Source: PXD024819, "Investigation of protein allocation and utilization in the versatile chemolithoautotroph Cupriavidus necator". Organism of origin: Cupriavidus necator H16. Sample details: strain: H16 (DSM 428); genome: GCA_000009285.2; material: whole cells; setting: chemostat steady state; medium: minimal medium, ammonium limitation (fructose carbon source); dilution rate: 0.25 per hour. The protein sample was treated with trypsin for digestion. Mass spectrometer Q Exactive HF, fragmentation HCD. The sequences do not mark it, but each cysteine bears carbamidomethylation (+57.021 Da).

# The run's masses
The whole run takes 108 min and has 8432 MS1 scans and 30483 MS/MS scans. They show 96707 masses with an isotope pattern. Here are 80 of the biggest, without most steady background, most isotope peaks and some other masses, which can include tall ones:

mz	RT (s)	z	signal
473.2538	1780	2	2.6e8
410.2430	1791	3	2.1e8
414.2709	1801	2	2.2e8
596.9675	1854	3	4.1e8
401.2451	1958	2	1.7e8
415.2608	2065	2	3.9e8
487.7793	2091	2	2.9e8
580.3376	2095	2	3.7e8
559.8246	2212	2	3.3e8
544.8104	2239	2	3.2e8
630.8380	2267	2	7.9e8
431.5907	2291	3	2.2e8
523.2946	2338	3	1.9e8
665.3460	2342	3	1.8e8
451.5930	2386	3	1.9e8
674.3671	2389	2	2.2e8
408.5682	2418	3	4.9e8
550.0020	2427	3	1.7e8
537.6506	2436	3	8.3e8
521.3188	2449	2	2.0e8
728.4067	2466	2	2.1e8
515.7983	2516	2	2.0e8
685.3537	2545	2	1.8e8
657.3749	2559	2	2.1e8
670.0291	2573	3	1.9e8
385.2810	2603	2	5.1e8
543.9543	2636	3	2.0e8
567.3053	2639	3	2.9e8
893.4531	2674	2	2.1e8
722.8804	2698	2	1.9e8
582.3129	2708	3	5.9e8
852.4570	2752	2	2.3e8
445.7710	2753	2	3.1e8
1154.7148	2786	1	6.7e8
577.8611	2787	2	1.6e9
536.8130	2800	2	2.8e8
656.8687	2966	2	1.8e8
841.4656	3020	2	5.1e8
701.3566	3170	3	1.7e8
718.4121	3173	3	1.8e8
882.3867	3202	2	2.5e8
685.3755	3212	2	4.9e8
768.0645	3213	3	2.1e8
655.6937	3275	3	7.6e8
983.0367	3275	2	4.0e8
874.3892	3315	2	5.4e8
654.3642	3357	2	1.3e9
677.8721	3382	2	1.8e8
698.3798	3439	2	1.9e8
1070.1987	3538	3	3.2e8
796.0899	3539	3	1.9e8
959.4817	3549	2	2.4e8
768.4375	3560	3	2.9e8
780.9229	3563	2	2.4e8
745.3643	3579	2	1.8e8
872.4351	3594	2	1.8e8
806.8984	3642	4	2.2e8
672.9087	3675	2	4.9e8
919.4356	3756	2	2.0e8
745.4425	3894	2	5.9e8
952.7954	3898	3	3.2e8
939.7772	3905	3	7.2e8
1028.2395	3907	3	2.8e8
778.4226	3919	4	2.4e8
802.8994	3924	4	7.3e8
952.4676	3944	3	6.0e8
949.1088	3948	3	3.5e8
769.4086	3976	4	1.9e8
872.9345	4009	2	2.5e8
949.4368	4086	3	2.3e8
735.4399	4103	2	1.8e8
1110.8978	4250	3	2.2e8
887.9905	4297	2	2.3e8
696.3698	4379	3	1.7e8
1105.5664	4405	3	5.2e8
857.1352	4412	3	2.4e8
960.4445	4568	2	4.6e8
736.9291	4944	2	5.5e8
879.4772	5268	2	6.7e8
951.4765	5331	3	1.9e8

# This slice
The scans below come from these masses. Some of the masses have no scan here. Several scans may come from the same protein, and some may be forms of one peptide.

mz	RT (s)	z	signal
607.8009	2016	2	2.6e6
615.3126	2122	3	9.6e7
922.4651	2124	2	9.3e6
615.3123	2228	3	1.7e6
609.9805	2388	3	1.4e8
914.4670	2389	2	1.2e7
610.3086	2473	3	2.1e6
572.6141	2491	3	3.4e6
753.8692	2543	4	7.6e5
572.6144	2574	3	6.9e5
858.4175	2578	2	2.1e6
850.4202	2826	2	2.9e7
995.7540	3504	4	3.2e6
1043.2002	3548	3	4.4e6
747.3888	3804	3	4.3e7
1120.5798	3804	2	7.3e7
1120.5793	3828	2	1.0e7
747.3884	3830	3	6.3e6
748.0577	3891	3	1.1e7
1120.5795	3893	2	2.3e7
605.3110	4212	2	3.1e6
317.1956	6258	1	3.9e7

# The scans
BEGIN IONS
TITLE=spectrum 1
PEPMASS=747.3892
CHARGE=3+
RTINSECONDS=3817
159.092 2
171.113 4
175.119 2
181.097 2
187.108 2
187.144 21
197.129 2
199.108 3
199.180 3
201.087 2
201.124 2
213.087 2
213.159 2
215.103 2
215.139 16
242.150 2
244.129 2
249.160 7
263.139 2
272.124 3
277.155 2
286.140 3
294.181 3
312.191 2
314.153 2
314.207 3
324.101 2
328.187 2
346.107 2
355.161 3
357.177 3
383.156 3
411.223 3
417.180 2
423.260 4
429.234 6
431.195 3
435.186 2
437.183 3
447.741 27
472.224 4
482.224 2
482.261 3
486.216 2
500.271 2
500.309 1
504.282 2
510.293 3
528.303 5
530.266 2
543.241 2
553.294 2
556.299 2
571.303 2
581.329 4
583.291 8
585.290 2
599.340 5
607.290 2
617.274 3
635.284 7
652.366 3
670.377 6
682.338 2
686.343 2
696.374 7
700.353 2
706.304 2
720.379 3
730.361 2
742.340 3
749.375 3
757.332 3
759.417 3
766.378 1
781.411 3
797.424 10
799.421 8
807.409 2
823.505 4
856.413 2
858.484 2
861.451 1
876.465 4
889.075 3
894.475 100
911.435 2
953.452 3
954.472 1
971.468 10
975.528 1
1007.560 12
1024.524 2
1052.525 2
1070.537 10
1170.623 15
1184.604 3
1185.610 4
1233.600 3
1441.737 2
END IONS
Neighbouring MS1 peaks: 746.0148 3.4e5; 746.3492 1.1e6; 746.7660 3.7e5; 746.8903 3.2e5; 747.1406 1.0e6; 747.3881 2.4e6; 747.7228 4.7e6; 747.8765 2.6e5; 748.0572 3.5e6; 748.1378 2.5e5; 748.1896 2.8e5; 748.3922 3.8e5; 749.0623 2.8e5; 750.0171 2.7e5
Peptide call: TLVDVAAEN[Deamidated]GVYIPTLCYLK
Match probability: 0.95
Other contenders: -
From: NAD-reducing hydrogenase HoxS subunit gamma (hoxU, P22318)
Peak labels: 894.475 y(7), 447.741 y(7) 2+, 187.144 a(2), 215.139 b(2), 1170.623 y(9), 1007.560 y(8), 797.424 y(6), 1070.537 b(11), 971.468 b(10), 799.421 b(8), 583.291 y(4), 696.374 y(5), 249.160 internal YI-CO, 635.284 internal PTLCY, 670.377 b(7), 429.234 b(4), 599.340 b(6), 528.303 b(5), 876.465 y(7)-H2O, 472.224 internal PTLC, 423.260 y(3), 171.113 internal VA, 581.329 b(6)-H2O, 286.140 internal DVA, 781.411 b(8)-H2O, 437.183 internal LCY, 411.223 b(4)-H2O, 272.124 internal AAE, 652.366 b(7)-H2O, 199.108 internal PT, 953.452 b(10)-H2O, 510.293 b(5)-H2O, 1233.600 b(12), 314.207 b(3), 357.177 internal DVAA, 294.181 internal IPT-H2O, 1052.525 b(11)-H2O, 312.191 internal IPT, 215.103 internal VD, 324.101 internal CY, 435.186 internal N[Deamidated]GVY, 181.097 internal PT-H2O, 213.159 internal LV, 1441.737 y(12), 328.187 internal LVD, 277.155 internal YI, 263.139 internal VY, 242.150 internal VAA, 504.282 y(8) 2+, 201.087 internal AE, 187.108 internal VD-CO, 197.129 b(2)-H2O, 500.309 a(5)

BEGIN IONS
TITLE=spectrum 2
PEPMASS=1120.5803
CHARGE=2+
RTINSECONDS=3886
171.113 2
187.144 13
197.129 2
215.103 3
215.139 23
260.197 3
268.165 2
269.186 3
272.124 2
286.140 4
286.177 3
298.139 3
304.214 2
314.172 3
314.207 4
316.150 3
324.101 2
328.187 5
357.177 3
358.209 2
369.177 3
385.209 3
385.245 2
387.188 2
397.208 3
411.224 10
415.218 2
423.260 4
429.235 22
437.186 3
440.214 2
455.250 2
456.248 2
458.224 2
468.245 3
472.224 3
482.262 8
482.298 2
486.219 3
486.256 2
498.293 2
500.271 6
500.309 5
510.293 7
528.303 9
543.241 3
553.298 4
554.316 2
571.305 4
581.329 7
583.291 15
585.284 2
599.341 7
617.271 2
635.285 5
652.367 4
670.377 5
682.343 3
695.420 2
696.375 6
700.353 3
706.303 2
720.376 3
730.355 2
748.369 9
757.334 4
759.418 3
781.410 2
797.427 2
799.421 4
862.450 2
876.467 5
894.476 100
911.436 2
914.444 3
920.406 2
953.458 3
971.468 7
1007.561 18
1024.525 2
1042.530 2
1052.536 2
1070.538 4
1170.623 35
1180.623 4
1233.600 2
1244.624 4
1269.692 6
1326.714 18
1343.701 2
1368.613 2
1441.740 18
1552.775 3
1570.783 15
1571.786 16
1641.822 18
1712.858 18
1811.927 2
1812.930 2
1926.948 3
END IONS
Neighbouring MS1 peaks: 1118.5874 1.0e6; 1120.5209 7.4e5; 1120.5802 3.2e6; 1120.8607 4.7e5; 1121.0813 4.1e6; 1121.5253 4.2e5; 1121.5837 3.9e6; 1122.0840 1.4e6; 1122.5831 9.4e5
Same neutral mass as scan 1, at another charge. The peaks in common include scan 1's y(3), y(4), y(5), y(6), y(7), y(8), y(9) and y(12).
Peptide call: TLVDVAAEN[Deamidated]GVYIPTLCYLK
Match probability: 0.99
Other contenders: -
From: NAD-reducing hydrogenase HoxS subunit gamma (hoxU, P22318)
Peak labels: 894.476 y(7), 1170.623 y(9), 215.139 b(2), 429.235 b(4), 1641.822 y(14), 1007.561 y(8), 1441.740 y(12), 1326.714 y(11), 1712.858 y(15), 1571.786 y(13) iso1, 1570.783 y(13), 583.291 y(4), 187.144 a(2), 411.224 b(4)-H2O, 528.303 b(5), 748.369 internal PTLCYL, 599.341 b(6), 971.468 b(10), 581.329 b(6)-H2O, 510.293 b(5)-H2O, 696.375 y(5), 1269.692 y(10), 670.377 b(7), 500.309 a(5), 328.187 internal LVD, 635.285 internal PTLCY, 876.467 y(7)-H2O, 314.207 b(3), 652.367 b(7)-H2O, 286.140 internal DVA, 423.260 y(3), 1070.538 b(11), 799.421 b(8), 357.177 internal DVAA, 472.224 internal PTLC, 314.172 internal VDV, 215.103 internal VD, 1552.775 y(13)-H2O, 437.186 internal LCY, 953.458 b(10)-H2O, 385.209 internal VDVA, 260.197 y(2), 1926.948 y(17), 914.444 b(9), 797.427 y(6), 1052.536 b(11)-H2O, 197.129 b(2)-H2O, 781.410 b(8)-H2O, 272.124 internal AAE, 1812.930 y(16) iso1, 1233.600 b(12), 171.113 internal VA, 1811.927 y(16), 324.101 internal CY

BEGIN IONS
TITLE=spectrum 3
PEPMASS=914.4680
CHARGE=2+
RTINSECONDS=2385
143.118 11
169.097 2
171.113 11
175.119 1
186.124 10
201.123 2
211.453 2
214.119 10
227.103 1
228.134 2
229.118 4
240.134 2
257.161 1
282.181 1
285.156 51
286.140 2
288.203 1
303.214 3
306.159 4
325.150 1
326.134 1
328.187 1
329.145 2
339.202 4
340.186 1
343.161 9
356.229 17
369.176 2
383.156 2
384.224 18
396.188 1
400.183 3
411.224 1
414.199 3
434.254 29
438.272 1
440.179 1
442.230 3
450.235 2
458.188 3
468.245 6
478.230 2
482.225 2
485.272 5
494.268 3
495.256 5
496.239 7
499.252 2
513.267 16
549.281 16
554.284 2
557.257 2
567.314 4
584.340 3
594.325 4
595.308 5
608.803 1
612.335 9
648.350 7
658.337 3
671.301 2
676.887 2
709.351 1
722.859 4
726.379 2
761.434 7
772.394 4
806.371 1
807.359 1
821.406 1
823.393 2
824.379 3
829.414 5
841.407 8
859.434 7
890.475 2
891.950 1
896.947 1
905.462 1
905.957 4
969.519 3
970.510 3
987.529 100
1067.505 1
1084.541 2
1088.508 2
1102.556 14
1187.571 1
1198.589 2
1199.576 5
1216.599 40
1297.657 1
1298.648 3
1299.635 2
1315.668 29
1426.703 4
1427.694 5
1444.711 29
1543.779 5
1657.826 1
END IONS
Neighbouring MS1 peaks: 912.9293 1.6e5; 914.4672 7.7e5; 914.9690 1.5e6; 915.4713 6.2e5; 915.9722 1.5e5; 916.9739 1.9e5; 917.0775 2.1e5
Peptide call: GLNVEVNDPELVDMRK
Match probability: 0.99
Other contenders: -
From: NAD-reducing hydrogenase HoxS subunit gamma (hoxU, P22318)
Peak labels: 987.529 y(8), 285.156 b(3), 1216.599 y(10), 1444.711 y(12), 434.254 y(3), 1315.668 y(11), 384.224 b(4), 356.229 a(4), 513.267 b(5), 549.281 y(4), 1102.556 y(9), 171.113 b(2), 143.118 a(2), 186.124 internal NV-CO, 214.119 internal NV, 343.161 internal NVE, 612.335 b(6), 841.407 b(8), 496.239 b(5)-NH3, 648.350 y(5), 761.434 y(6), 595.308 b(6)-NH3, 495.256 b(5)-H2O, 829.414 y(14) 2+, 1427.694 y(12)-NH3, 485.272 a(5), 1543.779 y(13), 1199.576 y(10)-NH3, 772.394 y(13) 2+, 905.957 parent-NH3 2+, 229.118 internal VE, 594.325 b(6)-H2O, 1426.703 y(12)-H2O, 722.859 y(12) 2+, 494.268 y(8) 2+, 658.337 y(11) 2+, 824.379 b(8)-NH3, 969.519 y(8)-H2O, 458.188 internal EVND, 303.214 y(2), 970.510 y(8)-NH3, 1298.648 y(11)-NH3, 442.230 internal NVEV, 584.340 a(6), 890.475 y(7), 201.123 internal VE-CO, 228.134 internal LN, 329.145 internal VND, 1084.541 y(9)-H2O, 726.379 b(7), 1198.589 y(10)-H2O, 554.284 internal PELVD, 823.393 b(8)-H2O, 257.161 a(3), 709.351 b(7)-NH3, 227.103 internal PE, 340.186 internal PEL, 1657.826 y(14), 905.462 parent-H2O 2+, 1067.505 b(10), 325.150 internal NVE-H2O, 608.803 y(10) 2+, 328.187 internal VEV, 1297.657 y(11)-H2O

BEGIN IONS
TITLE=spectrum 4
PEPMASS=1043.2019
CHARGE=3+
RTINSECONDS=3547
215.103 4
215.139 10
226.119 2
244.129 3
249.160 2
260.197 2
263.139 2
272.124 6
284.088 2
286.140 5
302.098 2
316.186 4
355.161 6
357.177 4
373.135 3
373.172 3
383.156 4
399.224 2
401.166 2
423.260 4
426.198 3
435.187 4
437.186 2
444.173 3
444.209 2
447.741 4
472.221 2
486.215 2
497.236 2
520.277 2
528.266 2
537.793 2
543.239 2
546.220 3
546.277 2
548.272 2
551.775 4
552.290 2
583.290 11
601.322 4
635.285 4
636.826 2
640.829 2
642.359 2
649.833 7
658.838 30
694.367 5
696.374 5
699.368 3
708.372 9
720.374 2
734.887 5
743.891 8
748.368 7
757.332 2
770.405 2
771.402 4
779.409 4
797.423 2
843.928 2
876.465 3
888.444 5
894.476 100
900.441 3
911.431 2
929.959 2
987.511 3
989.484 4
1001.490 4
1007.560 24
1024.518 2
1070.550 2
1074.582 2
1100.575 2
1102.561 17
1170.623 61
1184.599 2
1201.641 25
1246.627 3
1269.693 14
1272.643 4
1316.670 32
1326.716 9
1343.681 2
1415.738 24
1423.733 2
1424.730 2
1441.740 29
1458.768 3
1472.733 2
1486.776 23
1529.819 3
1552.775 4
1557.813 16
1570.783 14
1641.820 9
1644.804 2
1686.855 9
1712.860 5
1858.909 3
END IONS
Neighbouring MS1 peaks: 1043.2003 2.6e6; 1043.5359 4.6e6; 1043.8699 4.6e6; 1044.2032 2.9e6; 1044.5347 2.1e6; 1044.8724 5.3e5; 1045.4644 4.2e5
Relative to scan 2, this peptide measures about 887.44 Da heavier. The peaks in common include scan 2's y(8), y(9), y(10), y(11), y(12), y(13), y(14) and y(15). Moved by the same mass: scan 2's b(3) to 1201.641 (b(11) here), b(4) to 1316.670 (b(12) here), b(5) to 1415.738 (b(13) here), b(6) to 1486.776 (b(14) here), b(7) to 1557.813 (b(15) here).
Peptide call: TLTTEEGRTLVDVAAEN[Deamidated]GVYIPTLCYLK
Match probability: 0.99
Other contenders: -
From: NAD-reducing hydrogenase HoxS subunit gamma (hoxU, P22318)
Peak labels: 894.476 y(7), 1170.623 y(9), 1316.670 b(12), 658.838 b(12) 2+, 1441.740 y(12), 1201.641 b(11), 1007.560 y(8), 1415.738 b(13), 1486.776 b(14), 1557.813 b(15), 1570.783 y(13), 1269.693 y(10), 583.290 y(4), 215.139 b(2), 1641.820 y(14), 1326.716 y(11), 1686.855 b(16), 708.372 b(13) 2+, 743.891 b(14) 2+, 748.368 internal PTLCYL, 649.833 b(12)-H2O 2+, 272.124 internal AAE, 696.374 y(5), 888.444 b(8), 286.140 internal DVA, 734.887 b(14)-H2O 2+, 1712.860 y(15), 989.484 b(9), 1552.775 y(13)-H2O, 779.409 b(15) 2+, 635.285 internal PTLCY, 316.186 b(3), 435.187 internal N[Deamidated]GVY, 447.741 y(7) 2+, 423.260 y(3), 215.103 internal VD, 601.322 b(11) 2+, 357.177 internal DVAA, 1858.909 b(18), 699.368 b(13)-H2O 2+, 1529.819 a(15), 373.135 internal AEN[Deamidated]G, 876.465 y(7)-H2O, 399.224 b(4)-H2O, 472.221 internal PTLC, 1424.730 y(12)-H2O iso1, 797.423 y(6), 437.186 internal LCY, 401.166 internal EN[Deamidated]GV, 260.197 y(2), 302.098 internal EN[Deamidated]G, 284.088 internal EN[Deamidated]G-H2O, 263.139 internal VY, 770.405 b(15)-H2O 2+, 528.266 b(5)-H2O, 929.959 b(18) 2+, 1423.733 y(12)-H2O, 843.928 b(16) 2+, 546.277 b(5)

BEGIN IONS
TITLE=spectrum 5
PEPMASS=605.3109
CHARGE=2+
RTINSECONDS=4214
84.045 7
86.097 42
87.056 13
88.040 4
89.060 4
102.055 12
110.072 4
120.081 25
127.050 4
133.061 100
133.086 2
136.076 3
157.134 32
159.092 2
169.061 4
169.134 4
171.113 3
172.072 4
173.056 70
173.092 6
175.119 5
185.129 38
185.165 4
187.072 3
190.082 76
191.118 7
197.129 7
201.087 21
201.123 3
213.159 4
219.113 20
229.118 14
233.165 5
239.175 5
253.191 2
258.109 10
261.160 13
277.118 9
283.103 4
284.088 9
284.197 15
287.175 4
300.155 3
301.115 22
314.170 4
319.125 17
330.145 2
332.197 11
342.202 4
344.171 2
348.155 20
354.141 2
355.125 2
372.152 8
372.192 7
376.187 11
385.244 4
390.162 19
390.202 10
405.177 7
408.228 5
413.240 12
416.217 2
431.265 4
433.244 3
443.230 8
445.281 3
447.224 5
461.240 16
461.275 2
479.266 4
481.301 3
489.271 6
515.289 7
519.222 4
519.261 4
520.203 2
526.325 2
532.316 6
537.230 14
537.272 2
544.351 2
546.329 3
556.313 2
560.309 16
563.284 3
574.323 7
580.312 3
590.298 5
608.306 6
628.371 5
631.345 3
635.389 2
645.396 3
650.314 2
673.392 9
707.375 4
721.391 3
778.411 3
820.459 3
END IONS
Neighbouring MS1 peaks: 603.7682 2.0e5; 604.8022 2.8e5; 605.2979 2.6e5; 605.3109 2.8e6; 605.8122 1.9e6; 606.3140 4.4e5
Peptide call: unassigned

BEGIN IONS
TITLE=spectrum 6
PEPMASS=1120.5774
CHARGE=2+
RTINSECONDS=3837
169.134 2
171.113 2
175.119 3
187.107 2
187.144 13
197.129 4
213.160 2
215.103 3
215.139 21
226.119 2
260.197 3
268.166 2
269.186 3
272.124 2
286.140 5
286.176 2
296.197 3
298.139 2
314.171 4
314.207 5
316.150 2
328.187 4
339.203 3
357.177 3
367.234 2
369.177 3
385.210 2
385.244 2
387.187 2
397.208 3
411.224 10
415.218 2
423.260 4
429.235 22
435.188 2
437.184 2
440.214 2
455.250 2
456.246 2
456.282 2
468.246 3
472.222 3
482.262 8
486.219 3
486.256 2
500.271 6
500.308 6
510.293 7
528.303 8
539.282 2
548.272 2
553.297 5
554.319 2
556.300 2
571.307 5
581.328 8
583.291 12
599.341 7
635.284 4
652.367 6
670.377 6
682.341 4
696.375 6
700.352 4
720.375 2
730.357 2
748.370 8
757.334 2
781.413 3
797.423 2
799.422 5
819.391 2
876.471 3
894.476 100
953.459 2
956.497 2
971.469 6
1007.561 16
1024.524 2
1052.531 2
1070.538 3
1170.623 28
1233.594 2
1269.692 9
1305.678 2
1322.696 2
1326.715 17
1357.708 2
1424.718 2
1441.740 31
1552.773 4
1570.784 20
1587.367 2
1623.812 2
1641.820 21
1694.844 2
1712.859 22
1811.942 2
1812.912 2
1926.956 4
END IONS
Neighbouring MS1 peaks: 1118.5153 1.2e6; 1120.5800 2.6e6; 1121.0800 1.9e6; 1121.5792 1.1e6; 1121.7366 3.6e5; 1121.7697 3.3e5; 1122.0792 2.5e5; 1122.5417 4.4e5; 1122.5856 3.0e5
The same neutral mass as scan 1, at another charge and at about the same time. Recurring here: that scan's y(3), y(4), y(5), y(6), y(7), y(8), y(9) and y(12).
Peptide call: TLVDVAAEN[Deamidated]GVYIPTLCYLK
Match probability: 0.99
Other contenders: -
From: NAD-reducing hydrogenase HoxS subunit gamma (hoxU, P22318)
Peak labels: 894.476 y(7), 1441.740 y(12), 1170.623 y(9), 1712.859 y(15), 429.235 b(4), 215.139 b(2), 1641.820 y(14), 1570.784 y(13), 1326.715 y(11), 1007.561 y(8), 187.144 a(2), 583.291 y(4), 411.224 b(4)-H2O, 1269.692 y(10), 581.328 b(6)-H2O, 528.303 b(5), 748.370 internal PTLCYL, 599.341 b(6), 510.293 b(5)-H2O, 696.375 y(5), 652.367 b(7)-H2O, 500.308 a(5), 971.469 b(10), 670.377 b(7), 799.422 b(8), 314.207 b(3), 286.140 internal DVA, 635.284 internal PTLCY, 1552.773 y(13)-H2O, 314.171 internal VDV, 197.129 b(2)-H2O, 423.260 y(3), 328.187 internal LVD, 1926.956 y(17), 215.103 internal VD, 1070.538 b(11), 781.413 b(8)-H2O, 357.177 internal DVAA, 472.222 internal PTLC, 876.471 y(7)-H2O, 260.197 y(2), 296.197 b(3)-H2O, 272.124 internal AAE, 1424.718 y(12)-NH3, 385.210 internal VDVA, 953.459 b(10)-H2O, 187.107 internal VD-CO, 435.188 internal N[Deamidated]GVY, 1052.531 b(11)-H2O, 171.113 internal VA, 1694.844 y(15)-H2O, 1233.594 b(12), 213.160 internal LV, 797.423 y(6), 437.184 internal LCY, 1623.812 y(14)-H2O

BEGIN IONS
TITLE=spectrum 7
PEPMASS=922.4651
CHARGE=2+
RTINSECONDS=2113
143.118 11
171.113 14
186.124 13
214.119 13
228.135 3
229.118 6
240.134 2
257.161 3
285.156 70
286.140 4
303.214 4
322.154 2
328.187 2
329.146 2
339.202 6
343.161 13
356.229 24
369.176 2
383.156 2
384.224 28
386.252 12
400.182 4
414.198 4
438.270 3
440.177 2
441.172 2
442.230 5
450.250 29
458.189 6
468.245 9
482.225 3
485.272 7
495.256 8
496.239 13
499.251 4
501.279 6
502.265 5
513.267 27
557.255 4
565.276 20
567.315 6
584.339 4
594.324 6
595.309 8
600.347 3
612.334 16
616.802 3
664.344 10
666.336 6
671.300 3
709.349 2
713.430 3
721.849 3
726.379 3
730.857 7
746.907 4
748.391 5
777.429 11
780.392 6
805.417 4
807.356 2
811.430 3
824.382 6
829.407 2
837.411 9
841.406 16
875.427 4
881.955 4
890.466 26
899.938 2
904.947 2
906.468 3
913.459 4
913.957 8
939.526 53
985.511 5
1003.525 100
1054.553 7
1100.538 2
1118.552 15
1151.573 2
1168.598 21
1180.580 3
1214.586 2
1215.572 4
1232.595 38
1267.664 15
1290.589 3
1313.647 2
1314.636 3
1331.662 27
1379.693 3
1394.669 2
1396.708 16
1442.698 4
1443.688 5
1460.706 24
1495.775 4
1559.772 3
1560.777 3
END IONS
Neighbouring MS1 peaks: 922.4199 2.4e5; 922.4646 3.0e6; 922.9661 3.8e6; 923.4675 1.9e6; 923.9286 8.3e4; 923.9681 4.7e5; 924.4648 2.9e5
Compared with scan 3, the neutral mass is about 15.99 Da heavier. The peaks in common include that scan's b(2), b(3), b(4), b(5), b(6), b(7), b(8) and y(2). Shifted by that mass: scan 3's y(3) to 450.250, y(4) to 565.276, y(5) to 664.344, y(6) to 777.429, y(7) to 906.468.
Peptide call: GLNVEVNDPELVDM[Oxidation]RK
Match probability: 0.99
Other contenders: -
From: NAD-reducing hydrogenase HoxS subunit gamma (hoxU, P22318)
Peak labels: 1003.525 y(8), 285.156 b(3), 939.526 y(8)-CH4SO, 1232.595 y(10), 450.250 y(3), 384.224 b(4), 1331.662 y(11), 513.267 b(5), 890.466 parent-CH4SO 2+, 1460.706 y(12), 356.229 a(4), 1168.598 y(10)-CH4SO, 565.276 y(4), 841.406 b(8), 1396.708 y(12)-CH4SO, 612.334 b(6), 1267.664 y(11)-CH4SO, 1118.552 y(9), 171.113 b(2), 496.239 b(5)-NH3, 186.124 internal NV-CO, 343.161 internal NVE, 214.119 internal NV, 386.252 y(3)-CH4SO, 143.118 a(2), 777.429 y(6), 664.344 y(5), 837.411 y(14) 2+, 495.256 b(5)-H2O, 913.957 parent-NH3 2+, 595.309 b(6)-NH3, 485.272 a(5), 1054.553 y(9)-CH4SO, 730.857 y(12) 2+, 229.118 internal VE, 824.382 b(8)-NH3, 780.392 y(13) 2+, 594.324 b(6)-H2O, 501.279 y(4)-CH4SO, 458.189 internal EVND, 666.336 y(11) 2+, 1443.688 y(12)-NH3, 442.230 internal NVEV, 985.511 y(8)-H2O, 502.265 y(8) 2+, 748.391 y(13)-CH4SO 2+, 584.339 a(6), 913.459 parent-H2O 2+, 1442.698 y(12)-H2O, 1215.572 y(10)-NH3, 1495.775 y(13)-CH4SO, 805.417 y(14)-CH4SO 2+, 303.214 y(2), 713.430 y(6)-CH4SO, 228.135 internal LN, 721.849 y(12)-H2O 2+, 600.347 y(5)-CH4SO, 1560.777 y(13) iso1, 616.802 y(10) 2+, 1314.636 y(11)-NH3, 906.468 y(7), 1559.772 y(13), 1180.580 b(11), 726.379 b(7), 257.161 a(3), 329.146 internal VND, 1100.538 y(9)-H2O, 1313.647 y(11)-H2O, 1214.586 y(10)-H2O, 328.187 internal VEV, 709.349 b(7)-NH3, 1394.669 b(13)

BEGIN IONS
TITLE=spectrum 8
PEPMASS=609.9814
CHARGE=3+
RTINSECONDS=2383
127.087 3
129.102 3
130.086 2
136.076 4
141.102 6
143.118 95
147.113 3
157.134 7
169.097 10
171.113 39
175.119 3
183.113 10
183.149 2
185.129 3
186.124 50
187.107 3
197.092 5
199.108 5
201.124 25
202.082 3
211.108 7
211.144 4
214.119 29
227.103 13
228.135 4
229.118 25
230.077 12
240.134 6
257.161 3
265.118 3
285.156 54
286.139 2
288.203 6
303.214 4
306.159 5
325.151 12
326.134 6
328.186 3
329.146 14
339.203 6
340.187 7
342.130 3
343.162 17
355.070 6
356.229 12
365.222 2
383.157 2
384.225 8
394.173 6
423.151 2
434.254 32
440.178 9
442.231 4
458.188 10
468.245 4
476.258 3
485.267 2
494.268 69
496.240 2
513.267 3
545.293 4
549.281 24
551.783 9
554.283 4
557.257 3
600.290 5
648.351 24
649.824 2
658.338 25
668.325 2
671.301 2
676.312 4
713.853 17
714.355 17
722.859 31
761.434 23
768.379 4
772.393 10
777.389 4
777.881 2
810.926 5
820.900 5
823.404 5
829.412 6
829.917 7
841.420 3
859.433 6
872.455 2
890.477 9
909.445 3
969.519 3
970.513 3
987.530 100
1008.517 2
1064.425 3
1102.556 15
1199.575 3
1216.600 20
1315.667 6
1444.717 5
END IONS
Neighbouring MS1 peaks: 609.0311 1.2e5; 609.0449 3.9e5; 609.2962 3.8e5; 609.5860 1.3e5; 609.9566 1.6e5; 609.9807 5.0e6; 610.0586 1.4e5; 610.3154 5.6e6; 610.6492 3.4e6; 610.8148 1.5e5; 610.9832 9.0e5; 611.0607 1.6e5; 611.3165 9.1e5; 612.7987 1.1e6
Same neutral mass as scan 3, at another charge and at about the same time. Recurring here: scan 3's y(9), y(10), y(11), y(11) 2+, y(12), y(12) 2+, y(13) 2+ and y(14) 2+.
Peptide call: GLNVEVNDPELVDMRK
Match probability: 0.99
Other contenders: -
From: NAD-reducing hydrogenase HoxS subunit gamma (hoxU, P22318)
Peak labels: 987.530 y(8), 143.118 a(2), 494.268 y(8) 2+, 285.156 b(3), 186.124 internal NV-CO, 171.113 b(2), 434.254 y(3), 722.859 y(12) 2+, 214.119 internal NV, 201.124 internal VE-CO, 658.338 y(11) 2+, 229.118 internal VE, 549.281 y(4), 648.351 y(5), 761.434 y(6), 1216.600 y(10), 343.162 internal NVE, 714.355 y(12)-H2O 2+ iso1, 713.853 y(12)-H2O 2+, 1102.556 y(9), 329.146 internal VND, 227.103 internal PE, 230.077 internal ND, 356.229 a(4), 325.151 internal NVE-H2O, 772.393 y(13) 2+, 458.188 internal EVND, 890.477 y(7), 551.783 y(9) 2+, 384.225 b(4), 829.917 y(14) 2+ iso1, 340.187 internal PEL, 211.108 internal VE-H2O, 1315.667 y(11), 829.412 y(14) 2+, 1444.717 y(12), 199.108 internal PE-CO, 820.900 y(14)-NH3 2+, 600.290 y(10)-NH3 2+, 228.135 internal LN, 554.283 internal PELVD, 303.214 y(2), 442.231 internal NVEV, 202.082 internal ND-CO, 129.102 y(1)-H2O, 328.186 internal VEV, 342.130 internal DPE, 513.267 b(5), 1199.575 y(10)-NH3, 147.113 y(1), 257.161 a(3), 969.519 y(8)-H2O, 130.086 y(1)-NH3, 496.240 b(5)-NH3, 485.267 y(8)-H2O 2+, 649.824 y(11)-NH3 2+

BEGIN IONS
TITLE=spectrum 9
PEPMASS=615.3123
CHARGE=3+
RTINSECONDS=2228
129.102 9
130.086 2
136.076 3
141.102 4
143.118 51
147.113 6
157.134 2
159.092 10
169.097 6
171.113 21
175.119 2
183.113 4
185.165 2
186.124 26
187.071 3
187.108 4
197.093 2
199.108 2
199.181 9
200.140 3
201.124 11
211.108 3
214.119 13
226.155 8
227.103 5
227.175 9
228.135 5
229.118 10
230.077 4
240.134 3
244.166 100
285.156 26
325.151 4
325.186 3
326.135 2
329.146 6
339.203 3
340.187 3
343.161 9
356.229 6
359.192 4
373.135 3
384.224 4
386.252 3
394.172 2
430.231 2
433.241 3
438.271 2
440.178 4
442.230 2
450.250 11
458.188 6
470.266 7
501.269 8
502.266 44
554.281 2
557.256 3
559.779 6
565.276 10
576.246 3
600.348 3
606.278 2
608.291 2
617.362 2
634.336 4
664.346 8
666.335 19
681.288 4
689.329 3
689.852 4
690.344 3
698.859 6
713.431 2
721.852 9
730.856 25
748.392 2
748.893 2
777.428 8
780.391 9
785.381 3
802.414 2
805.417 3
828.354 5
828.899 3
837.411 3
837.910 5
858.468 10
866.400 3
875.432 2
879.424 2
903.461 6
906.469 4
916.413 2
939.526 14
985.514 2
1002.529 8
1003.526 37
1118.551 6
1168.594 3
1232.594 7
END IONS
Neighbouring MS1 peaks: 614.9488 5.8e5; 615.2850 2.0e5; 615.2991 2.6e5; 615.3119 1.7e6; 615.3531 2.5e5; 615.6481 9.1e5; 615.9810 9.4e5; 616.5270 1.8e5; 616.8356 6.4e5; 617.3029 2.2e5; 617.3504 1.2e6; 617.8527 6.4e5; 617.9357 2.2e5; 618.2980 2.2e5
The same neutral mass as scan 7, at another charge, but 2 min later. Shared peaks include that scan's y(8), y(8) 2+, y(9), y(10), y(11) 2+, y(12) 2+, y(13) 2+ and y(14) 2+.
Peptide call: GLNVEVNDPELVDM[Oxidation]RK
Match probability: 0.99
Other contenders: -
From: NAD-reducing hydrogenase HoxS subunit gamma (hoxU, P22318)
Peak labels: 143.118 a(2), 502.266 y(8) 2+, 1003.526 y(8), 285.156 b(3), 186.124 internal NV-CO, 730.856 y(12) 2+, 171.113 b(2), 666.335 y(11) 2+, 939.526 y(8)-CH4SO, 214.119 internal NV, 201.124 internal VE-CO, 450.250 y(3), 229.118 internal VE, 565.276 y(4), 780.391 y(13) 2+, 343.161 internal NVE, 721.852 y(12)-H2O 2+, 129.102 y(1)-H2O, 777.428 y(6), 664.346 y(5), 470.266 y(8)-CH4SO 2+, 1232.594 y(10), 147.113 y(1), 356.229 a(4), 698.859 y(12)-CH4SO 2+, 329.146 internal VND, 1118.551 y(9), 559.779 y(9) 2+, 458.188 internal EVND, 227.103 internal PE, 228.135 internal LN, 837.910 y(14) 2+ iso1, 325.151 internal NVE-H2O, 230.077 internal ND, 634.336 y(11)-CH4SO 2+, 384.224 b(4), 906.469 y(7), 837.411 y(14) 2+, 200.140 internal LN-CO, 386.252 y(3)-CH4SO, 1168.594 y(10)-CH4SO, 211.108 internal VE-H2O, 828.899 y(14)-NH3 2+, 805.417 y(14)-CH4SO 2+, 600.348 y(5)-CH4SO, 340.187 internal PEL, 130.086 y(1)-NH3, 442.230 internal NVEV, 985.514 y(8)-H2O, 713.431 y(6)-CH4SO, 554.281 internal PELVD, 199.108 internal PE-CO, 608.291 y(10)-NH3 2+, 748.893 y(13)-CH4SO 2+ iso1, 748.392 y(13)-CH4SO 2+

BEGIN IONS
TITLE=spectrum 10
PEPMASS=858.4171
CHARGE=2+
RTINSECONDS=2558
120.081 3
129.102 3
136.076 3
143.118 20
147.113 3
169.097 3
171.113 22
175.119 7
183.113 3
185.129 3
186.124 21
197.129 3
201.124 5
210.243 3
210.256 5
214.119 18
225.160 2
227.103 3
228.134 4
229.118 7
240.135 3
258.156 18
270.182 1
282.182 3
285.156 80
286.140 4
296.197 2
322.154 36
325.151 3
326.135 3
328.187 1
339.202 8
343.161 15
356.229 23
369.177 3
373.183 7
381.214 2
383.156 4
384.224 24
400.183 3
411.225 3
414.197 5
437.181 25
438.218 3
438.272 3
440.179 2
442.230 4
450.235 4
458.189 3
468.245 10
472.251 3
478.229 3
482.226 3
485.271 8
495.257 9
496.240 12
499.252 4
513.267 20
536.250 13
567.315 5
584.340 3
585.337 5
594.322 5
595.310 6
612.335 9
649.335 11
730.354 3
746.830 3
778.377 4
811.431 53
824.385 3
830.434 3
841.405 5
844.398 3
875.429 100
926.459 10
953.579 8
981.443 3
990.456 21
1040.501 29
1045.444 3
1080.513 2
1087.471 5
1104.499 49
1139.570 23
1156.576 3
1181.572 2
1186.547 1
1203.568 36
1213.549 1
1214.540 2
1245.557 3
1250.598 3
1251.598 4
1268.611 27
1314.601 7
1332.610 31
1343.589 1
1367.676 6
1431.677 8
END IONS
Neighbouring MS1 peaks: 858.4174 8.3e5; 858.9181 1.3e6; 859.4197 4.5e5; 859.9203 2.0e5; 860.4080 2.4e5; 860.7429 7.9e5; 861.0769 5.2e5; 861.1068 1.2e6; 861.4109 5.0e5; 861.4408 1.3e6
Compared with scan 9, this peptide measures about 128.10 Da lighter. The peaks in common include scan 9's b(2), b(3) and b(4). Moved by the same mass: that scan's y(3) to 322.154 (y(2) here), y(4) to 437.181 (y(3) here), y(5) to 536.250 (y(4) here), y(6) to 649.335 (y(5) here), y(7) to 778.377 (y(6) here).
Peptide call: GLNVEVNDPELVDM[Oxidation]R
Match probability: 0.99
Other contenders: -
From: NAD-reducing hydrogenase HoxS subunit gamma (hoxU, P22318)
Peak labels: 875.429 y(7), 285.156 b(3), 811.431 y(7)-CH4SO, 1104.499 y(9), 1203.568 y(10), 322.154 y(2), 1332.610 y(11), 1040.501 y(9)-CH4SO, 1268.611 y(11)-CH4SO, 437.181 y(3), 384.224 b(4), 1139.570 y(10)-CH4SO, 356.229 a(4), 171.113 b(2), 186.124 internal NV-CO, 990.456 y(8), 513.267 b(5), 143.118 a(2), 214.119 internal NV, 258.156 y(2)-CH4SO, 343.161 internal NVE, 536.250 y(4), 496.240 b(5)-NH3, 649.335 y(5), 926.459 y(8)-CH4SO, 495.257 b(5)-H2O, 612.335 b(6), 1431.677 y(12), 485.271 a(5), 373.183 y(3)-CH4SO, 175.119 y(1), 1314.601 y(11)-H2O, 229.118 internal VE, 1367.676 y(12)-CH4SO, 595.310 b(6)-NH3, 585.337 y(5)-CH4SO, 594.322 b(6)-H2O, 201.124 internal VE-CO, 841.405 b(8), 1087.471 y(9)-NH3, 228.134 internal LN, 442.230 internal NVEV, 778.377 y(6), 584.340 a(6), 472.251 y(4)-CH4SO, 824.385 b(8)-NH3, 458.189 internal EVND, 325.151 internal NVE-H2O, 227.103 internal PE, 438.218 y(7) 2+, 328.187 internal VEV, 1186.547 y(10)-NH3

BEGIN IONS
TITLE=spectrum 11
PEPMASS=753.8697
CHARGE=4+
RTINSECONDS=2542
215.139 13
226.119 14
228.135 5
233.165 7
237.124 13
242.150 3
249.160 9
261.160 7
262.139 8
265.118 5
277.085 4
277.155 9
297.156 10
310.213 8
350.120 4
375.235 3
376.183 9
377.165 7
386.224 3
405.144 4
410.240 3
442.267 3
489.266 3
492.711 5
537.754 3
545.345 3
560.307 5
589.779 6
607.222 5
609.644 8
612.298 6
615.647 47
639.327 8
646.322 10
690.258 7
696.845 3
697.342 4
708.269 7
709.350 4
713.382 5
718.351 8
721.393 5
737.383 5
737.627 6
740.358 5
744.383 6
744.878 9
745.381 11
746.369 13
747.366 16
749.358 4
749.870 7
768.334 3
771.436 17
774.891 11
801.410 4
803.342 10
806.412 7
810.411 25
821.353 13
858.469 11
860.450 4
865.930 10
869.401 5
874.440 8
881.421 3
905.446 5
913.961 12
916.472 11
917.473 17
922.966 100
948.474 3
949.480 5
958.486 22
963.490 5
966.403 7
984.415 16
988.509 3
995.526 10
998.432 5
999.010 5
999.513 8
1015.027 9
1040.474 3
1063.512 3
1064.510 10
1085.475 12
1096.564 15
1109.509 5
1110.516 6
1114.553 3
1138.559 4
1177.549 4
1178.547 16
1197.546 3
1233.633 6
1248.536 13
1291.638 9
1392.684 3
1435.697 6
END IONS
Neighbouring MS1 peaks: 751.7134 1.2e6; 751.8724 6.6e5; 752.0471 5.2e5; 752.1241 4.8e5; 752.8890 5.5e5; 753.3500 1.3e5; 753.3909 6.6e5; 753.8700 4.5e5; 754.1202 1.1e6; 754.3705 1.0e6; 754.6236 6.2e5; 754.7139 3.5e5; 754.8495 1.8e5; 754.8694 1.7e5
Peptide call: AMM[Oxidation]EQTIYLAPQAISDHTHSPEAVLSR
Match probability: 0.60
Other contenders: AM[Oxidation]MEQTIYLAPQAISDHTHSPEAVLSR (0.35)
From: 3-deoxy-D-manno-oct-2-ulosonic acid (Kdo) hydroxylase (H16_A0231, Q0KF38)
Peak labels for the leading candidate: 922.966 y(17) 2+, 615.647 y(17) 3+, 810.411 y(15) 2+, 958.486 y(18) 2+, 771.436 y(7), 984.415 b(8), 226.119 internal PQ, 215.139 internal TI, 821.353 b(7), 913.961 y(17)-H2O 2+, 858.469 y(8), 774.891 y(14) 2+, 995.526 y(9), 803.342 b(7)-H2O, 865.930 y(16)-NH3 2+, 297.156 internal APQ, 1015.027 y(19) 2+, 277.155 internal IY, 249.160 internal IY-CO, 874.440 y(16) 2+, 639.327 y(18) 3+, 718.351 y(13) 2+, 966.403 b(8)-H2O, 708.269 b(6), 690.258 b(6)-H2O, 612.298 internal PQAISD, 1233.633 y(11), 1435.697 y(13), 949.480 y(18)-H2O 2+, 607.222 b(5), 801.410 y(15)-H2O 2+, 277.085 internal M[Oxidation]E, 405.144 internal M[Oxidation]EQ, 350.120 b(3), 709.350 y(13)-H2O 2+, 375.235 y(3), 386.224 y(7) 2+, 545.345 y(5), 489.266 y(9)-H2O 2+, 410.240 internal LAPQ

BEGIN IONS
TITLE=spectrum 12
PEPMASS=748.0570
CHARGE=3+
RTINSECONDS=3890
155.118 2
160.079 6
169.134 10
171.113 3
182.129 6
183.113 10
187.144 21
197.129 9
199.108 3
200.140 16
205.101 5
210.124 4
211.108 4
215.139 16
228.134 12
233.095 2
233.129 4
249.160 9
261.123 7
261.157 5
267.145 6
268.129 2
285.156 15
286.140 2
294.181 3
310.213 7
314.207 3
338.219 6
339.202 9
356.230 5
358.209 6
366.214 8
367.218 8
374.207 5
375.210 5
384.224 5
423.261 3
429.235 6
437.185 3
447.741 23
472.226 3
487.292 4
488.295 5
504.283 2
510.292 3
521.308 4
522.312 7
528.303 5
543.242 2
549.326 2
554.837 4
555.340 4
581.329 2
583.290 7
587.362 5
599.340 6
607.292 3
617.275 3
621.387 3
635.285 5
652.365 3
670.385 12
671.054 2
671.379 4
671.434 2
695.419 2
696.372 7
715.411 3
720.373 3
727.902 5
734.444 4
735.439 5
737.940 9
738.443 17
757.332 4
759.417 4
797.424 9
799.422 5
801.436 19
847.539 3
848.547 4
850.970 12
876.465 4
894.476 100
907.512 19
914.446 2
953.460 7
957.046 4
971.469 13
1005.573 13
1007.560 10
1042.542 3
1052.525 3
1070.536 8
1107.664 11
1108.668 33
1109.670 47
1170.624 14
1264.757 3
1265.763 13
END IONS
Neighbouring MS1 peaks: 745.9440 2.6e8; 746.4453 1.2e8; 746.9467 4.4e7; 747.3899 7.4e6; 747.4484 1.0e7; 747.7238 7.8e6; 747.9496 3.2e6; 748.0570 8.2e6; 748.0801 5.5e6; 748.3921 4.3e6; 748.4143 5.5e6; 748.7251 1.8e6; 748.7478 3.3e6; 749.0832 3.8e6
Peptide call: TLVDVAAEN[Deamidated]GVYIPTLCYLK isolated at M+2
Match probability: 0.90
Other contenders: -
From: NAD-reducing hydrogenase HoxS subunit gamma (hoxU, P22318)
Peak labels: 894.476 y(7), 447.741 y(7) 2+, 187.144 a(2), 215.139 b(2), 1170.624 y(9), 971.469 b(10), 1007.560 y(8), 797.424 y(6), 197.129 b(2)-H2O, 1070.536 b(11), 696.372 y(5), 953.460 b(10)-H2O, 583.290 y(4), 599.340 b(6), 429.235 b(4), 635.285 internal PTLCY, 799.422 b(8), 374.207 internal YIP, 528.303 b(5), 876.465 y(7)-H2O, 423.261 y(3), 1052.525 b(11)-H2O, 510.292 b(5)-H2O, 1042.542 a(11), 472.226 internal PTLC, 437.185 internal LCY, 652.365 b(7)-H2O, 314.207 b(3), 581.329 b(6)-H2O, 914.446 b(9), 504.283 y(8) 2+, 286.140 internal DVA

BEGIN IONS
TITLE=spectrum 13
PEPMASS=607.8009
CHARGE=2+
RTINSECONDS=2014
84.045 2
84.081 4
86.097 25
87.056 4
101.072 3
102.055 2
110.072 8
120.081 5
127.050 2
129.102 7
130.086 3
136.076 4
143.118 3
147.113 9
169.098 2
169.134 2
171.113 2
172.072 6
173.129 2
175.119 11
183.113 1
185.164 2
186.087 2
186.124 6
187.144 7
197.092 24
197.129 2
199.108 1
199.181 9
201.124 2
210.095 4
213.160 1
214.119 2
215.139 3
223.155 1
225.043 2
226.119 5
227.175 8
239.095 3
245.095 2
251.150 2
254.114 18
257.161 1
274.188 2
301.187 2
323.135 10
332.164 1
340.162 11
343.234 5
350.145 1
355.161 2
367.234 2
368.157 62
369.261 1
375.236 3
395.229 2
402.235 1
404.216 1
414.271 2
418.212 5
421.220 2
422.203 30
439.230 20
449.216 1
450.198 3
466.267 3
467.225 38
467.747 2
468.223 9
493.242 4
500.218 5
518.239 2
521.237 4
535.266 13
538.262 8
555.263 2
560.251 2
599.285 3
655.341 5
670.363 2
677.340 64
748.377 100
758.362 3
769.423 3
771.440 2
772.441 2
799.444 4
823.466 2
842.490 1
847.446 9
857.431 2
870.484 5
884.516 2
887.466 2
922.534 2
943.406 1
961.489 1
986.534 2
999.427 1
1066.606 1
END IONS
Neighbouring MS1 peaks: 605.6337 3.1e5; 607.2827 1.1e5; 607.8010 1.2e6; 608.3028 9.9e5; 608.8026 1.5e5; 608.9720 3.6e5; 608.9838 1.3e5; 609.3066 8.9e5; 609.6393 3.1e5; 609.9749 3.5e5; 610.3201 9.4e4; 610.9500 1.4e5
Peptide call: VN[Ammonia-loss]GNVAAACTVR
Match probability: 0.70
Other contenders: none of these (0.30)
From: NAD-reducing hydrogenase HoxS subunit gamma (hoxU, P22318), if the peptide is right
Peak labels: 748.377 y(7), 677.340 y(6), 368.157 b(4), 467.225 b(5), 197.092 b(2), 439.230 a(5), 254.114 b(3), 535.266 y(4), 175.119 y(1), 340.162 a(4), 847.446 y(8), 538.262 b(6), 172.072 internal GN, 186.124 internal NV-CO, 226.119 a(3), 521.237 b(6)-NH3, 87.056 immonium N, 450.198 b(5)-NH3, 375.236 y(3), 143.118 internal VA-CO, 599.285 parent-NH3 2+, 171.113 internal VA, 274.188 y(2), 214.119 internal NV, 201.124 internal TV, 173.129 internal TV-CO, 169.098 a(2), 518.239 y(4)-NH3, 350.145 b(4)-H2O, 449.216 b(5)-H2O, 257.161 y(2)-NH3, 183.113 internal TV-H2O, 961.489 y(9)

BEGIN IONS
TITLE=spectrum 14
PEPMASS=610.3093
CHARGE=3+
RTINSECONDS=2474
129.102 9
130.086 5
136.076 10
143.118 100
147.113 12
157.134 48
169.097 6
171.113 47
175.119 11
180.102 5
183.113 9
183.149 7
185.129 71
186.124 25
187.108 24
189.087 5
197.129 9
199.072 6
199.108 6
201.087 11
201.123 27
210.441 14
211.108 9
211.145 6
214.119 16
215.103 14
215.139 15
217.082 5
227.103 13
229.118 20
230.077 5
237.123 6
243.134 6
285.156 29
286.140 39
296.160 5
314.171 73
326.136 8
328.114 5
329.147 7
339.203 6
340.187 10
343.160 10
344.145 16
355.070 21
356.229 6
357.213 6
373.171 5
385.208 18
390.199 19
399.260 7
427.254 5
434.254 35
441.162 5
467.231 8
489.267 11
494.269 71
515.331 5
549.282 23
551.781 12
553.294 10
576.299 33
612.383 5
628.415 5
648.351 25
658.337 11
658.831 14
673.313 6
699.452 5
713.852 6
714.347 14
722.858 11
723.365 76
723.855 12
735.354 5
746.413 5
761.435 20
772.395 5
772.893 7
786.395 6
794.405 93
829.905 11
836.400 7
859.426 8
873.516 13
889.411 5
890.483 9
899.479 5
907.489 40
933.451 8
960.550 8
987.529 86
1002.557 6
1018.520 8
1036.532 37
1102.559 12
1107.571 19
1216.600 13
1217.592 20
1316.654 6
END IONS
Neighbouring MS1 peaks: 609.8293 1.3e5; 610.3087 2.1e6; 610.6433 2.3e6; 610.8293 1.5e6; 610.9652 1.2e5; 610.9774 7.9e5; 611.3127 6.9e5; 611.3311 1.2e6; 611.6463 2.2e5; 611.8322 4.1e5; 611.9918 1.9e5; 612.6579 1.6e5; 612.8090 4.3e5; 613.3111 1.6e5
Relative to scan 8, the neutral mass is about 0.98 Da heavier. Shared peaks include scan 8's y(8), y(8) 2+, y(9), y(9) 2+, y(10), y(11) 2+, y(12) 2+ and y(13) 2+. Moved by the same mass, divided by the ion's charge: that scan's b(3) to 286.140, b(4) to 385.208, y(14) 2+ to 829.905.
Peptide call: GLN[Deamidated]VEVNDPELVDMRK
Match probability: 0.90
Other contenders: GLNVEVN[Deamidated]DPELVDMRK (0.05)
From: NAD-reducing hydrogenase HoxS subunit gamma (hoxU, P22318)
Peak labels for the leading candidate: 143.118 a(2), 987.529 y(8), 494.269 y(8) 2+, 171.113 b(2), 286.140 b(3), 434.254 y(3), 648.351 y(5), 549.282 y(4), 761.435 y(6), 385.208 b(4), 344.145 internal N[Deamidated]VE, 714.347 y(12)-NH3 2+, 1216.600 y(10), 1102.559 y(9), 551.781 y(9) 2+, 147.113 y(1), 722.858 y(12) 2+, 658.337 y(11) 2+, 829.905 y(14) 2+, 343.160 internal EVN, 340.187 internal PEL, 129.102 y(1)-H2O, 890.483 y(7), 326.136 internal N[Deamidated]VE-H2O, 329.147 internal VND, 772.893 y(13) 2+ iso1, 357.213 a(4), 713.852 y(12)-H2O 2+, 130.086 y(1)-NH3, 772.395 y(13) 2+

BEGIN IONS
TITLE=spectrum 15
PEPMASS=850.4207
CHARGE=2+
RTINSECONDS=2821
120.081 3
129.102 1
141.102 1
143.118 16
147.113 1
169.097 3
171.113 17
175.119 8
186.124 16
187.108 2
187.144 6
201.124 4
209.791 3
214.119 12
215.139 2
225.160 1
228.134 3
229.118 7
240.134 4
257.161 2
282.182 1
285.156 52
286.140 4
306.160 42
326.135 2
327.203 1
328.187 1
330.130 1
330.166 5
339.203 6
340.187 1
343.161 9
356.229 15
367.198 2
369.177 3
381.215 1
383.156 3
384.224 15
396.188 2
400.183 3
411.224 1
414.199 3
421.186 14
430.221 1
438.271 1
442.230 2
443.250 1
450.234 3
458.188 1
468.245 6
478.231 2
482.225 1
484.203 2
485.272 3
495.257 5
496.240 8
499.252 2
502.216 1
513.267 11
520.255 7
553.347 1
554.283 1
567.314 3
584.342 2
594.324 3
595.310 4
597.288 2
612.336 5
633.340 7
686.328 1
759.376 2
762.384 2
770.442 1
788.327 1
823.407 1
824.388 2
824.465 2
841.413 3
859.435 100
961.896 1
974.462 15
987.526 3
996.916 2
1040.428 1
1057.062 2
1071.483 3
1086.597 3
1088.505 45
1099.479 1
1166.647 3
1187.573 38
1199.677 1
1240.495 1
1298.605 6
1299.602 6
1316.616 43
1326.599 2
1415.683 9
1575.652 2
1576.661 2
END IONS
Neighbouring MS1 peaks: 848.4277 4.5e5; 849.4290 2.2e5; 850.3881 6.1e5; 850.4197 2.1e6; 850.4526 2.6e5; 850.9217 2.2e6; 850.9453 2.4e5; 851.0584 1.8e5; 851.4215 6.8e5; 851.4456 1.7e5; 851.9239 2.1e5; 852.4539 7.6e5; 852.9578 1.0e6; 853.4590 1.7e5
Against scan 10, this peptide measures about 15.99 Da lighter. Recurring here: scan 10's b(2), b(3), b(4), b(5), b(6), b(8) and y(1). Moved by the same mass: scan 10's y(2) to 306.160, y(3) to 421.186, y(4) to 520.255, y(5) to 633.340, y(6) to 762.384.
Peptide call: GLNVEVNDPELVDMR
Match probability: 0.99
Other contenders: -
From: NAD-reducing hydrogenase HoxS subunit gamma (hoxU, P22318)
Peak labels: 859.435 y(7), 285.156 b(3), 1088.505 y(9), 1316.616 y(11), 306.160 y(2), 1187.573 y(10), 171.113 b(2), 143.118 a(2), 186.124 internal NV-CO, 974.462 y(8), 356.229 a(4), 384.224 b(4), 421.186 y(3), 214.119 internal NV, 513.267 b(5), 343.161 internal NVE, 1415.683 y(12), 175.119 y(1), 496.240 b(5)-NH3, 633.340 y(5), 229.118 internal VE, 520.255 y(4), 1299.602 y(11)-H2O iso1, 1298.605 y(11)-H2O, 612.336 b(6), 495.257 b(5)-H2O, 595.310 b(6)-NH3, 201.124 internal VE-CO, 485.272 a(5), 594.324 b(6)-H2O, 841.413 b(8), 228.134 internal LN, 1071.483 y(9)-NH3, 442.230 internal NVEV, 584.342 a(6), 257.161 a(3), 762.384 y(6), 367.198 b(4)-NH3, 328.187 internal VEV, 430.221 y(7) 2+, 327.203 internal LNV, 340.187 internal PEL, 458.188 internal EVND, 554.283 internal PELVD

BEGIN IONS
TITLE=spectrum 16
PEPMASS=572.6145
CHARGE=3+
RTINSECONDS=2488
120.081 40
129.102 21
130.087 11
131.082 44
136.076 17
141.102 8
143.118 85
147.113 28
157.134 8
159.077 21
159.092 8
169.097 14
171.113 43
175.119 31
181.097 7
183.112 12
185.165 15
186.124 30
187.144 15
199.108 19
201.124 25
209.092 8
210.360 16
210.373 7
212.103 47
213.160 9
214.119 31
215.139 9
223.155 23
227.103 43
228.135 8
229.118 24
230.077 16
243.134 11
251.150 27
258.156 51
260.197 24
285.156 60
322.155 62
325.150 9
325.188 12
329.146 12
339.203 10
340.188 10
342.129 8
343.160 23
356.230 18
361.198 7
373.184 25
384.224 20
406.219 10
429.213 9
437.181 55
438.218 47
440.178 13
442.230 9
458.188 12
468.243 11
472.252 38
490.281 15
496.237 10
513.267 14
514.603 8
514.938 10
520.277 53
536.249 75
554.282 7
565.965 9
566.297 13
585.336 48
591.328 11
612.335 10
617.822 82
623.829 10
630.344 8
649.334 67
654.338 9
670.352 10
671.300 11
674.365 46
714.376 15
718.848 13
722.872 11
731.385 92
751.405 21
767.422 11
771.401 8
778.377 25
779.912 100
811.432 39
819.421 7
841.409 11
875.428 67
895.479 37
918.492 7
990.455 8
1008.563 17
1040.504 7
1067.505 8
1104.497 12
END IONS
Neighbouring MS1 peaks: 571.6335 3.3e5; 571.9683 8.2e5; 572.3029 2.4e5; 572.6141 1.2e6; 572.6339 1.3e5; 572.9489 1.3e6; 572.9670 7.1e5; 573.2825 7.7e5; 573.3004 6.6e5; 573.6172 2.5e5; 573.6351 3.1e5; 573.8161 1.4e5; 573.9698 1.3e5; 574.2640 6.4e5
The same neutral mass as scan 10, in a different charge state. Recurring here: scan 10's y(3), y(4), y(5), y(6), y(7), y(7) 2+, y(8) and y(9).
Peptide call: GLNVEVNDPELVDM[Oxidation]R
Match probability: 0.99
Other contenders: -
From: NAD-reducing hydrogenase HoxS subunit gamma (hoxU, P22318)
Peak labels: 143.118 a(2), 536.249 y(4), 875.428 y(7), 649.334 y(5), 322.155 y(2), 285.156 b(3), 437.181 y(3), 258.156 y(2)-CH4SO, 585.336 y(5)-CH4SO, 438.218 y(7) 2+, 171.113 b(2), 811.432 y(7)-CH4SO, 472.252 y(4)-CH4SO, 175.119 y(1), 778.377 y(6), 373.184 y(3)-CH4SO, 343.160 internal NVE, 384.224 b(4), 356.230 a(4), 714.376 y(6)-CH4SO, 513.267 b(5), 1104.497 y(9), 458.188 internal EVND, 329.146 internal VND, 841.409 b(8), 340.188 internal PEL, 496.237 b(5)-NH3, 406.219 y(7)-CH4SO 2+, 612.335 b(6), 442.230 internal NVEV, 325.150 internal NVE-H2O, 429.213 y(7)-H2O 2+, 990.455 y(8), 1067.505 b(10), 342.129 internal DPE, 554.282 internal PELVD, 1040.504 y(9)-CH4SO

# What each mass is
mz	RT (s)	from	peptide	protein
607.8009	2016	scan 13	VN[Ammonia-loss]GNVAAACTVR (uncertain)	hoxU, if the peptide is right
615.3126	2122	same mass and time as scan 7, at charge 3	GLNVEVNDPELVDM[Oxidation]RK	hoxU
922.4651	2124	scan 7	GLNVEVNDPELVDM[Oxidation]RK	hoxU
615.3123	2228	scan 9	GLNVEVNDPELVDM[Oxidation]RK	hoxU
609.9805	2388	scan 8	GLNVEVNDPELVDMRK	hoxU
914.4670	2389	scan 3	GLNVEVNDPELVDMRK	hoxU
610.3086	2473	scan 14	GLN[Deamidated]VEVNDPELVDMRK (site uncertain)	hoxU
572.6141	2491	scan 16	GLNVEVNDPELVDM[Oxidation]R	hoxU
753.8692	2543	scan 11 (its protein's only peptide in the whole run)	AMM[Oxidation]EQTIYLAPQAISDHTHSPEAVLSR (site uncertain)	3-deoxy-D-manno-oct-2-ulosonic acid (Kdo) hydroxylase (Q0KF38) (rests on one peptide)
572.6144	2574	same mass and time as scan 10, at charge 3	GLNVEVNDPELVDM[Oxidation]R	hoxU
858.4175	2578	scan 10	GLNVEVNDPELVDM[Oxidation]R	hoxU
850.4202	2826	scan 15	GLNVEVNDPELVDMR	hoxU
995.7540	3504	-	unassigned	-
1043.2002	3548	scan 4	TLTTEEGRTLVDVAAEN[Deamidated]GVYIPTLCYLK	hoxU
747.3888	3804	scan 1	TLVDVAAEN[Deamidated]GVYIPTLCYLK	hoxU
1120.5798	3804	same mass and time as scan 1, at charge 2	TLVDVAAEN[Deamidated]GVYIPTLCYLK	hoxU
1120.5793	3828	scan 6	TLVDVAAEN[Deamidated]GVYIPTLCYLK	hoxU
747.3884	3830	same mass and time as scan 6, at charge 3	TLVDVAAEN[Deamidated]GVYIPTLCYLK	hoxU
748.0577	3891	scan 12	TLVDVAAEN[Deamidated]GVYIPTLCYLK isolated at M+2	hoxU
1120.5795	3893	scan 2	TLVDVAAEN[Deamidated]GVYIPTLCYLK	hoxU
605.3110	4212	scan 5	unassigned	-
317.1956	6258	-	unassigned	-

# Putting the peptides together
- Scans 1, 2, 3, 4, 6, 7, 8, 9, 10, 12, 14, 15 and 16: 4 peptides of NAD-reducing hydrogenase HoxS subunit gamma (hoxU, P22318). These scans cover residues 11-38 and 68-83 of its 234 residues. Scan 13 may belong here too.